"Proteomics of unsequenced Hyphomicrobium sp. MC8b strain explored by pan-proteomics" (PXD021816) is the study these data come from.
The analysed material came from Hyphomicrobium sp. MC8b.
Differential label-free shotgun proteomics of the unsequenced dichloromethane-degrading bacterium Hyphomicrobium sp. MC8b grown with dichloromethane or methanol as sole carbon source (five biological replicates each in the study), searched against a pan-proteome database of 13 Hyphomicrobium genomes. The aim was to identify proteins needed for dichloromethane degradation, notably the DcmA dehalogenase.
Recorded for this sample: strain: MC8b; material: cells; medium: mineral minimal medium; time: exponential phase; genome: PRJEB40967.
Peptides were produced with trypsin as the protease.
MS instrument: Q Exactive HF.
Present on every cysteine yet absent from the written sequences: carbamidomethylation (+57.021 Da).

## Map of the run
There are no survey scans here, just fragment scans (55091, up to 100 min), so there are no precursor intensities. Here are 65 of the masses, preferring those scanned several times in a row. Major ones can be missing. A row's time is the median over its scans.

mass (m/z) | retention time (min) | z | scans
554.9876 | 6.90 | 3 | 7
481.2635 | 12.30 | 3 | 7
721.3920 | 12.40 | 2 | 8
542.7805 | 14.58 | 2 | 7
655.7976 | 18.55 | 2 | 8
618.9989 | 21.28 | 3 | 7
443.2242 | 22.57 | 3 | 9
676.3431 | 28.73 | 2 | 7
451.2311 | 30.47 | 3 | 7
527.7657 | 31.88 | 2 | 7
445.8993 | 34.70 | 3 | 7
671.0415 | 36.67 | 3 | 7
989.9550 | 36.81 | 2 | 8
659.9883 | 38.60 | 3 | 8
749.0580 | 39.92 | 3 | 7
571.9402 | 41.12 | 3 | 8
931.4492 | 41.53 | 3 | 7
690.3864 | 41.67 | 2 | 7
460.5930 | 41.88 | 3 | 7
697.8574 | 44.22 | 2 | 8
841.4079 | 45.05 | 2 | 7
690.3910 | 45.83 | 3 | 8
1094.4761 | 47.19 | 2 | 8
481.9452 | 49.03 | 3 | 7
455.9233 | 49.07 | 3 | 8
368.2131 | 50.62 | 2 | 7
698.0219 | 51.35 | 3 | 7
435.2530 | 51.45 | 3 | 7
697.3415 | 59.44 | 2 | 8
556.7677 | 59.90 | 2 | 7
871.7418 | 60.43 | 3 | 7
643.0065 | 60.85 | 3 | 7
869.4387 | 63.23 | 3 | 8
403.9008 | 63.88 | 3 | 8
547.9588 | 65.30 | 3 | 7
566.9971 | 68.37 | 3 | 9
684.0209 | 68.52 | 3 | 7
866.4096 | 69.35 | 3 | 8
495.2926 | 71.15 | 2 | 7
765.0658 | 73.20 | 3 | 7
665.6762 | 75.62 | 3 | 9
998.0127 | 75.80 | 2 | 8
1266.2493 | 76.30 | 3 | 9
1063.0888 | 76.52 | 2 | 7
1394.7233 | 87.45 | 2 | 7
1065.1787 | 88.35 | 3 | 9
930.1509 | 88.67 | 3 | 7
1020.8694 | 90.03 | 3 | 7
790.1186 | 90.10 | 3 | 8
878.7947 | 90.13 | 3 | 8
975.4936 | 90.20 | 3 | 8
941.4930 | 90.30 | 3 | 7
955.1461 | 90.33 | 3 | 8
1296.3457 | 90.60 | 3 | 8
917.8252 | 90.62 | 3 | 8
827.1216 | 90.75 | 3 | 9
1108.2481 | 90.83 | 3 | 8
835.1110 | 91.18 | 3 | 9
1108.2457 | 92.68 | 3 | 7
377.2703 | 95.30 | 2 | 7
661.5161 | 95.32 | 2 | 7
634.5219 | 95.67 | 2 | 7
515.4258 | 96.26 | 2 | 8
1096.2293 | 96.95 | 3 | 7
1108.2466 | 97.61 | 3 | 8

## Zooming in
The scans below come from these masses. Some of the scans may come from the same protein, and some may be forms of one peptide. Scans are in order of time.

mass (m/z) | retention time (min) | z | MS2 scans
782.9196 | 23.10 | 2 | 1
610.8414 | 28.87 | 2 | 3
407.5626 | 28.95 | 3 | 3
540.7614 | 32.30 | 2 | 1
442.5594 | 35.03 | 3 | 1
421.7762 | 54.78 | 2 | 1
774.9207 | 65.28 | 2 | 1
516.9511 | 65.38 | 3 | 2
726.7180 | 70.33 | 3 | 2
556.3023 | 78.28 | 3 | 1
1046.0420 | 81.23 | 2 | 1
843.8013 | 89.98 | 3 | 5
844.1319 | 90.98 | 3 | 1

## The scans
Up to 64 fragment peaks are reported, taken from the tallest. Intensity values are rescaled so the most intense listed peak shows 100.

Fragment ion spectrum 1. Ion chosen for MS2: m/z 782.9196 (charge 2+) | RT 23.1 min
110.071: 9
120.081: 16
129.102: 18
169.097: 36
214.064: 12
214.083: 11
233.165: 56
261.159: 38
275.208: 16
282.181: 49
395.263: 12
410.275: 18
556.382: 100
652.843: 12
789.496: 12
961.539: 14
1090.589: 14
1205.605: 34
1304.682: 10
Best hit: IFVDEGDTVKRGTK [90%]
What each peak is: 120.081 Imm-F | 129.102 y1-H2O | 233.165 a2 | 261.159 b2 | 652.843 y12++ | 789.496 y7 | 961.539 y9 | 1090.589 y10 | 1205.605 y11 | 1304.682 y12

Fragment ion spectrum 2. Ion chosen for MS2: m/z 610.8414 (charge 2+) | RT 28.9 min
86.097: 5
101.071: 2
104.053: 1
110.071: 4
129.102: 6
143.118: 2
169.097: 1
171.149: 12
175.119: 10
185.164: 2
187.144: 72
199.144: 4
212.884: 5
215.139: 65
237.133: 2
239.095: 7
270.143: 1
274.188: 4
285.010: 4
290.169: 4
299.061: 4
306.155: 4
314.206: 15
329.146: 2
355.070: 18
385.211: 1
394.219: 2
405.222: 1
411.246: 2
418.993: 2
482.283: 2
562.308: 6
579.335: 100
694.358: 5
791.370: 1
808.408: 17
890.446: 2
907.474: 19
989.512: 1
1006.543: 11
Best hit: TLVVNDPAHVR [99%]
From: Glutathione synthetase (gshB, N0BHE8, Hyphomicrobium denitrificans)
What each peak is: 86.097 Imm-L/I | 110.071 Imm-H | 169.097 internal-PA | 171.149 internal-VV-CO | 175.119 y1 | 187.144 a2 | 199.144 internal-VV | 215.139 b2 | 237.133 internal-HV | 274.188 y2 | 290.169 y5++ | 306.155 internal-PAH | 314.206 b3 | 329.146 internal-VND | 394.219 y3-NH3 | 405.222 internal-PAHV | 411.246 y3 | 482.283 y4 | 562.308 y5-NH3 | 579.335 y5 | 694.358 y6 | 808.408 y7 | 890.446 y8-NH3 | 907.474 y8 | 989.512 y9-NH3 | 1006.543 y9

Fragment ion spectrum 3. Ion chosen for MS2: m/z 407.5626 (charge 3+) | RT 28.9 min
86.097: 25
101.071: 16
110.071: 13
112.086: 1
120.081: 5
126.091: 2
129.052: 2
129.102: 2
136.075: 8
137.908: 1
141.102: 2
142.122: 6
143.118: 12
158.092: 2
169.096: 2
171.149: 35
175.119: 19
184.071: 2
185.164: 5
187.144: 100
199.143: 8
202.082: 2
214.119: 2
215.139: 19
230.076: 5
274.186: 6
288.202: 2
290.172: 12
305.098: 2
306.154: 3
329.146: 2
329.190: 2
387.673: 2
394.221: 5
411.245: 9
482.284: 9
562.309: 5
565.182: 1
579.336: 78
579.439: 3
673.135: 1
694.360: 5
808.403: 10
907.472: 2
The same neutral mass as scan 2, in a different charge state and at about the same time. Recurring here: scan 2's y2, y3, y4, y5, y5++, y6, y7 and y8.
Best hit: TLVVNDPAHVR [99%]
From: Glutathione synthetase (gshB, N0BHE8, Hyphomicrobium denitrificans)
What each peak is: 86.097 Imm-L/I | 110.071 Imm-H | 112.086 Imm-R-NH3 | 141.102 internal-PA-CO | 158.092 y1-NH3 | 169.096 internal-PA | 171.149 internal-VV-CO | 175.119 y1 | 187.144 a2 | 199.143 internal-VV | 202.082 internal-ND-CO | 214.119 internal-VN | 215.139 b2 | 230.076 internal-ND | 274.186 y2 | 290.172 y5++ | 306.154 internal-PAH | 329.146 internal-VND | 394.221 y3-NH3 | 411.245 y3 | 482.284 y4 | 562.309 y5-NH3 | 579.336 y5 | 694.360 y6 | 808.403 y7 | 907.472 y8

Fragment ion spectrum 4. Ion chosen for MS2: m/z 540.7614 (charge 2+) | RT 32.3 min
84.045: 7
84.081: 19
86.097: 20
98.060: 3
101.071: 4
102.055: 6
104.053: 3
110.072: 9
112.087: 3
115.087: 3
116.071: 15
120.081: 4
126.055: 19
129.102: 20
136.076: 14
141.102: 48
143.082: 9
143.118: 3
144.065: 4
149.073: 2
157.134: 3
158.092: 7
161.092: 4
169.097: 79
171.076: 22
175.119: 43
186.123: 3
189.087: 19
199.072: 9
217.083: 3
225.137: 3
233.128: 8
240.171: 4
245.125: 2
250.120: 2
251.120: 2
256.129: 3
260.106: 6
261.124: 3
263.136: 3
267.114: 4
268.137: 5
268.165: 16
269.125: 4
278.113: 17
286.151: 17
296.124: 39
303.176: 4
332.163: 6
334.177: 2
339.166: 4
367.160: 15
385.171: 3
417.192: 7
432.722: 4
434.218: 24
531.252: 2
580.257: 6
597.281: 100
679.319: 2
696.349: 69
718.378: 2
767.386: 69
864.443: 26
Best hit: ESPAVYMQR [99%]
From: Phospholipid transport system substrate-binding protein (SAMN04488557_4060, A0A1I7NWJ2, Hyphomicrobium facile)
What each peak is: 84.045 Imm-E-H2O | 101.071 Imm-Q | 102.055 a1 | 104.053 Imm-M | 112.087 Imm-R-NH3 | 136.076 Imm-Y | 141.102 internal-PA-CO | 158.092 y1-NH3 | 169.097 internal-PA | 175.119 y1 | 189.087 a2 | 199.072 b2-H2O | 217.083 b2 | 256.129 internal-SPA | 260.106 internal-MQ | 268.165 internal-PAV | 286.151 y2-NH3 | 296.124 b3-H2O | 303.176 y2 | 334.177 internal-AVY | 367.160 b4-H2O | 385.171 b4 | 417.192 y3-NH3 | 432.722 y7++ | 434.218 y3 | 580.257 y4-NH3 | 597.281 y4 | 679.319 y5-NH3 | 696.349 y5 | 767.386 y6 | 864.443 y7

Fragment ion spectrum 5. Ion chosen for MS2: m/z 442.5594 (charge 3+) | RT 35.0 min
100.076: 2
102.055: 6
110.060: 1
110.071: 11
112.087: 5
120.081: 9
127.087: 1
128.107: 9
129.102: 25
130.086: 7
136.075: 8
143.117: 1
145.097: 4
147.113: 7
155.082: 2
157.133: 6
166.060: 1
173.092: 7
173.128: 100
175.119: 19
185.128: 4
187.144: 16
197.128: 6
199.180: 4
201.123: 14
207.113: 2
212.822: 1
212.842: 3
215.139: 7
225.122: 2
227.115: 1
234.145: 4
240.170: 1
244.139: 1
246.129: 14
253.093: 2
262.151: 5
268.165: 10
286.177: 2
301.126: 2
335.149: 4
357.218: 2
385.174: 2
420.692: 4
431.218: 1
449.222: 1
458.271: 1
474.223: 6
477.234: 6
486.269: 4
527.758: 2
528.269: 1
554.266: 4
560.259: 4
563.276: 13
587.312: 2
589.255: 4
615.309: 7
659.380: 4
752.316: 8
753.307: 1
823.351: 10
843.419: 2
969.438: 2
Best hit: SLATLAYDCRR [99%]
From: Lytic murein transglycosylase (SAMN04488557_0080, A0A1I7MTL7, Hyphomicrobium facile)
What each peak is: 112.087 Imm-R-NH3 | 136.075 Imm-Y | 145.097 internal-AT-CO | 155.082 internal-AT-H2O | 157.133 internal-LA-CO | 173.092 internal-AT | 173.128 a2 | 175.119 y1 | 185.128 internal-LA | 187.144 internal-TL-CO | 197.128 internal-TL-H2O | 201.123 b2 | 215.139 internal-TL | 246.129 y3++ | 268.165 internal-LAT-H2O | 286.177 internal-LAT | 385.174 y5++ | 420.692 y6++ | 474.223 y3-NH3 | 477.234 y7++ | 527.758 y8++ | 554.266 y9-H2O++ | 563.276 y9++ | 589.255 y4-NH3 | 752.316 y5-NH3 | 823.351 y6-NH3

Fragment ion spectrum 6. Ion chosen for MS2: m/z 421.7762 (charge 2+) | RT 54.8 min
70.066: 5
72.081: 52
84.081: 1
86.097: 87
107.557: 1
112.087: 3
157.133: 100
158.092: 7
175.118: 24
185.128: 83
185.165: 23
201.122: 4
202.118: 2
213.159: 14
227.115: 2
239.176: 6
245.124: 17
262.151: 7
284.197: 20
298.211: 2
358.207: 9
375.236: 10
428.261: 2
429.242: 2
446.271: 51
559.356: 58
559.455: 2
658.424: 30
Best hit: ALVLALSR [99%]
From: Phospholipid transport system substrate-binding protein (SAMN04488557_4060, A0A1I7NWJ2, Hyphomicrobium facile)
What each peak is: 72.081 Imm-V | 86.097 Imm-L/I | 112.087 Imm-R-NH3 | 157.133 a2 | 158.092 y1-NH3 | 175.118 y1 | 185.128 b2 | 185.165 internal-LV-CO | 201.122 internal-LS | 213.159 internal-LV | 245.124 y2-NH3 | 262.151 y2 | 284.197 b3 | 298.211 internal-LAL | 358.207 y3-NH3 | 375.236 y3 | 428.261 y4-H2O | 429.242 y4-NH3 | 446.271 y4 | 559.356 y5 | 658.424 y6

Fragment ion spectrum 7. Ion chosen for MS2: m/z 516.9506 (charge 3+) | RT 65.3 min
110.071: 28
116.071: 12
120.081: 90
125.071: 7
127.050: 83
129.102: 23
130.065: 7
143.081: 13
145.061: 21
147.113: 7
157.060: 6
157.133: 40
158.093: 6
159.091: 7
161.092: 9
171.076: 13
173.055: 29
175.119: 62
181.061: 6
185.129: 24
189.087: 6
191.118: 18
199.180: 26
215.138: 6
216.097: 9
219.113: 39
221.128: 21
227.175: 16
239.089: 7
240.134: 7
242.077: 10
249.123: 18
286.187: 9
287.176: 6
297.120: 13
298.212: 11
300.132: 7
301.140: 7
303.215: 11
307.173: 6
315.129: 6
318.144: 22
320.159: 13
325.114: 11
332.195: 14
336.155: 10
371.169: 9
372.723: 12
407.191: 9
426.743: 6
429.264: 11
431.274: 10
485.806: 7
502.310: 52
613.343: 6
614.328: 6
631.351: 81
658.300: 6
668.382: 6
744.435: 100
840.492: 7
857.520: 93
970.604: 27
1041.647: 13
Best hit: GDSTFAILLEAQKR [99%]
From: Glutathione synthetase (gshB, N0BHE8, Hyphomicrobium denitrificans)
What each peak is: 120.081 Imm-F | 145.061 a2 | 157.133 internal-AI-CO | 158.093 y1-NH3 | 161.092 internal-ST-CO | 171.076 internal-ST-H2O | 173.055 b2 | 175.119 y1 | 185.129 internal-AI | 189.087 internal-ST | 191.118 internal-FA-CO | 199.180 internal-IL-CO | 219.113 internal-FA | 221.128 internal-TF-CO | 227.175 internal-IL | 242.077 b3-H2O | 249.123 internal-TF | 286.187 y2-NH3 | 298.212 internal-AIL | 303.215 y2 | 307.173 y5-H2O++ | 318.144 internal-STF-H2O | 320.159 internal-TFA | 332.195 internal-FAI | 336.155 internal-STF | 372.723 y6++ | 407.191 internal-STFA | 429.264 y7++ | 431.274 y3 | 485.806 y8++ | 502.310 y4 | 613.343 y5-H2O | 614.328 y5-NH3 | 631.351 y5 | 744.435 y6 | 840.492 y7-NH3 | 857.520 y7 | 970.604 y8 | 1041.647 y9

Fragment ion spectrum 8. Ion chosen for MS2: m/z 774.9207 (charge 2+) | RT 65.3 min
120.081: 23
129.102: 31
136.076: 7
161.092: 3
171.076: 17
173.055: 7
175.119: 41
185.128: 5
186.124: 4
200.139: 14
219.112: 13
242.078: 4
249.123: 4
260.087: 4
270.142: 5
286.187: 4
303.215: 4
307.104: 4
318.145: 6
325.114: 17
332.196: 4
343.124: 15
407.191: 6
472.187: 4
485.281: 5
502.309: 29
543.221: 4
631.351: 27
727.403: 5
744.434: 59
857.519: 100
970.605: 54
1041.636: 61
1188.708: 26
The same neutral mass as scan 7, at another charge and at about the same time. Shared peaks include scan 7's y1, y2, y4, y5, y6, y7, y8 and y9.
Best hit: GDSTFAILLEAQKR [99%]
From: Glutathione synthetase (gshB, N0BHE8, Hyphomicrobium denitrificans)
What each peak is: 120.081 Imm-F | 173.055 b2 | 175.119 y1 | 185.128 internal-AI | 219.112 internal-FA | 242.078 b3-H2O | 249.123 internal-TF | 260.087 b3 | 286.187 y2-NH3 | 303.215 y2 | 332.196 internal-FAI | 343.124 b4-H2O | 407.191 internal-STFA | 485.281 y4-NH3 | 502.309 y4 | 631.351 y5 | 727.403 y6-NH3 | 744.434 y6 | 857.519 y7 | 970.605 y8 | 1041.636 y9 | 1188.708 y10

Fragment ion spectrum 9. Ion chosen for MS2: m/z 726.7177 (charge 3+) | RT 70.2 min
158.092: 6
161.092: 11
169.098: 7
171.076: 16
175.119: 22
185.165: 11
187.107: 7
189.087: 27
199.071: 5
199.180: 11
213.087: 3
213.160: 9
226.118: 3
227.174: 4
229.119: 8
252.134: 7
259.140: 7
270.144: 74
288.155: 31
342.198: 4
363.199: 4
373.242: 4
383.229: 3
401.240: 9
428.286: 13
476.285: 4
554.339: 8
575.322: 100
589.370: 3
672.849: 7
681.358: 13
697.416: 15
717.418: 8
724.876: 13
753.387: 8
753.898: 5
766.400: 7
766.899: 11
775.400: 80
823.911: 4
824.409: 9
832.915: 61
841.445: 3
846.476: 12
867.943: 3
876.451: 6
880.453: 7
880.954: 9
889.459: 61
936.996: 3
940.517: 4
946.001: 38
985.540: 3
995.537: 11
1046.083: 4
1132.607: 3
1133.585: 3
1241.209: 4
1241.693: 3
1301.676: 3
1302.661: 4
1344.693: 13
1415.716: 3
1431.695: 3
Best hit: TSVLIDTSPDFREQILSTR [99%]
From: Phosphoribosyl 1,2-cyclic phosphate phosphodiesterase (SAMN04488557_3976, A0A1I7NWG8, Hyphomicrobium facile)
What each peak is: 158.092 y1-NH3 | 161.092 a2 | 169.098 internal-SV-H2O | 171.076 b2-H2O | 175.119 y1 | 185.165 internal-VL-CO | 187.107 internal-SV | 189.087 b2 | 199.180 internal-LI-CO | 213.087 internal-PD | 213.160 internal-VL | 227.174 internal-LI | 229.119 internal-ID | 259.140 y2-NH3 | 270.144 b3-H2O | 288.155 b3 | 363.199 y3 | 373.242 a4 | 383.229 b4-H2O | 401.240 b4 | 476.285 y4 | 575.322 y9++ | 589.370 y5 | 672.849 y11-NH3++ | 681.358 y11++ | 717.418 y6 | 724.876 y12++ | 766.400 y13-H2O++ | 766.899 y13-H2O++ isotope | 775.400 y13++ | 823.911 y14-H2O++ | 824.409 y14-NH3++ | 832.915 y14++ | 846.476 y7 | 880.453 y15-H2O++ | 880.954 y15-NH3++ | 889.459 y15++ | 936.996 y16-H2O++ | 946.001 y16++ | 985.540 y8-NH3 | 995.537 y17++ | 1132.607 y9-NH3 | 1344.693 y11-NH3

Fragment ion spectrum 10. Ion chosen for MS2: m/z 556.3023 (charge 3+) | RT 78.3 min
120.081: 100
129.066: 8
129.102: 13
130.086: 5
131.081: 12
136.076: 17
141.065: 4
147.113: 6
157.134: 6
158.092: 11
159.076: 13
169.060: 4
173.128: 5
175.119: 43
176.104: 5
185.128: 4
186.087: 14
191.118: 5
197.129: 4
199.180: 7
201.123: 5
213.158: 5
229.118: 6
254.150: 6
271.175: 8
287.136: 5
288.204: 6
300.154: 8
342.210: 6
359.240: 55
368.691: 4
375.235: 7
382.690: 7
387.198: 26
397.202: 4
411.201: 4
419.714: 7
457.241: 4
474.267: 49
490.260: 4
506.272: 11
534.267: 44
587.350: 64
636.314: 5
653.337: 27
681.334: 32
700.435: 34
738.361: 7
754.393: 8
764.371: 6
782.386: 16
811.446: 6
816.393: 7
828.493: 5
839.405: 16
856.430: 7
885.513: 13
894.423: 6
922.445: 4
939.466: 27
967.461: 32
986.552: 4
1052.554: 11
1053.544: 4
Best hit: RSE[Methyl]FFTGQLLDALR [30%]; or RSE[Methyl]FFTGQLLDAIR [30%]; or R[Methyl]SEFFTGQLLDALR [25%]
From: Lytic murein transglycosylase (SAMN04488557_0080, A0A1I7MTL7, Hyphomicrobium facile)
What each peak is (top candidate): 120.081 Imm-F | 131.081 internal-TG-CO | 141.065 internal-TG-H2O | 157.134 internal-AL-CO | 158.092 y1-NH3 | 159.076 internal-TG | 175.119 y1 | 185.128 internal-AL | 186.087 internal-GQ | 201.123 internal-LD-CO | 229.118 internal-LD | 271.175 y2-NH3 | 287.136 internal-TGQ | 288.204 y2 | 300.154 internal-LDA | 342.210 y3-NH3 | 359.240 y3 | 382.690 b6-H2O++ | 387.198 b3 | 411.201 b7-H2O++ | 457.241 y4-NH3 | 474.267 y4 | 506.272 a4 | 534.267 b4 | 587.350 y5 | 653.337 a5 | 681.334 b5 | 700.435 y6 | 754.393 a6 | 764.371 b6-H2O | 782.386 b6 | 828.493 y7 | 839.405 b7 | 885.513 y8 | 939.466 a8 | 967.461 b8

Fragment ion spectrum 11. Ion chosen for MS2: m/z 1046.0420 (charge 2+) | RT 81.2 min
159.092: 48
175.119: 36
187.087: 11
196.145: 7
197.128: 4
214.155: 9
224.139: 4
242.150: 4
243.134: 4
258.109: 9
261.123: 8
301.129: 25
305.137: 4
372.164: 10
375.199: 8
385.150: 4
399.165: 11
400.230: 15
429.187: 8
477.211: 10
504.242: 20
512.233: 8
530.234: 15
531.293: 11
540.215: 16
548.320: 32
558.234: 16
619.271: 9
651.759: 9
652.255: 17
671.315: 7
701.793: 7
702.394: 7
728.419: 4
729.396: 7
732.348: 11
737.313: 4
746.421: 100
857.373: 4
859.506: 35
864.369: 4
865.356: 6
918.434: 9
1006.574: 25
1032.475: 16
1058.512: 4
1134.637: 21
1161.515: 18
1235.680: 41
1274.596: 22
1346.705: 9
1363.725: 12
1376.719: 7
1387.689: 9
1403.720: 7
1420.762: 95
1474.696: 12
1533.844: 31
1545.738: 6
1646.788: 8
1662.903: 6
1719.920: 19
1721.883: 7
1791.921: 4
Best hit: none found

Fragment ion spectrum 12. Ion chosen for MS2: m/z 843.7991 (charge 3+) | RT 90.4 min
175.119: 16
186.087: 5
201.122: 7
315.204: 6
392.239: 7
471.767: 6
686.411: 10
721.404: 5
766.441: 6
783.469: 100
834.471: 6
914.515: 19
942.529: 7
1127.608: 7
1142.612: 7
Best hit: NAPEKLFVLDFLDLMPPTLVTR [90%]
From: Glutathione synthetase (gshB, N0BHE8, Hyphomicrobium denitrificans)
What each peak is: 175.119 y1 | 186.087 b2 | 201.122 internal-VT | 392.239 y7++ | 686.411 y6 | 766.441 y7-NH3 | 783.469 y7 | 914.515 y8 | 1127.608 b10 | 1142.612 y10

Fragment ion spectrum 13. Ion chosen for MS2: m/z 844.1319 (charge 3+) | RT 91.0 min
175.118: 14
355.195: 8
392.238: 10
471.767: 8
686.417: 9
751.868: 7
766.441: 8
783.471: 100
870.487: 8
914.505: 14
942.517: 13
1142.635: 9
Best hit: NAPEKLFVLDFLDLMPPTLVTR selected as M+1 [55%]
From: Glutathione synthetase (gshB, N0BHE8, Hyphomicrobium denitrificans), if the peptide is right
What each peak is: 175.118 y1 | 355.195 internal-PEK | 392.238 y7++ | 686.417 y6 | 766.441 y7-NH3 | 783.471 y7 | 914.505 y8

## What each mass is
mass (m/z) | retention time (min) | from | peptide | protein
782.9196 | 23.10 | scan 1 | IFVDEGDTVKRGTK | -
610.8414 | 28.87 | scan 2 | TLVVNDPAHVR | gshB
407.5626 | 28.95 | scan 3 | TLVVNDPAHVR | gshB
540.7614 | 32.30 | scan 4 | ESPAVYMQR | Phospholipid transport system substrate-binding protein (A0A1I7NWJ2)
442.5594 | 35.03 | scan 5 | SLATLAYDCRR | Lytic murein transglycosylase (A0A1I7MTL7)
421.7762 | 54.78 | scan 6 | ALVLALSR | Phospholipid transport system substrate-binding protein (A0A1I7NWJ2)
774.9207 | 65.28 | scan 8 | GDSTFAILLEAQKR | gshB
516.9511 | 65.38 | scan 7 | GDSTFAILLEAQKR | gshB
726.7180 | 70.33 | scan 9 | TSVLIDTSPDFREQILSTR | Phosphoribosyl 1,2-cyclic phosphate phosphodiesterase (A0A1I7NWG8)
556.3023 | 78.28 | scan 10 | RSE[Methyl]FFTGQLLDALR (site uncertain) | Lytic murein transglycosylase (A0A1I7MTL7)
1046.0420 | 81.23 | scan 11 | unknown | -
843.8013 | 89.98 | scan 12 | NAPEKLFVLDFLDLMPPTLVTR | gshB
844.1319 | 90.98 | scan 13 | NAPEKLFVLDFLDLMPPTLVTR selected as M+1 (uncertain) | gshB, if the peptide is right

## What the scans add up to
- Scans 2, 3, 7, 8 and 12: 3 peptides of Glutathione synthetase (gshB, N0BHE8, Hyphomicrobium denitrificans). These scans cover residues 19-32 and 110-142 of its 317 residues. Scan 13 may belong here too.
- Scans 4 and 6: 2 peptides of Phospholipid transport system substrate-binding protein (SAMN04488557_4060, A0A1I7NWJ2, Hyphomicrobium facile). These scans cover residues 32-40 and 187-194 of its 194 residues.
- Scans 5 and 10: 2 peptides of Lytic murein transglycosylase (SAMN04488557_0080, A0A1I7MTL7, Hyphomicrobium facile). These scans cover residues 154-177 of its 281 residues.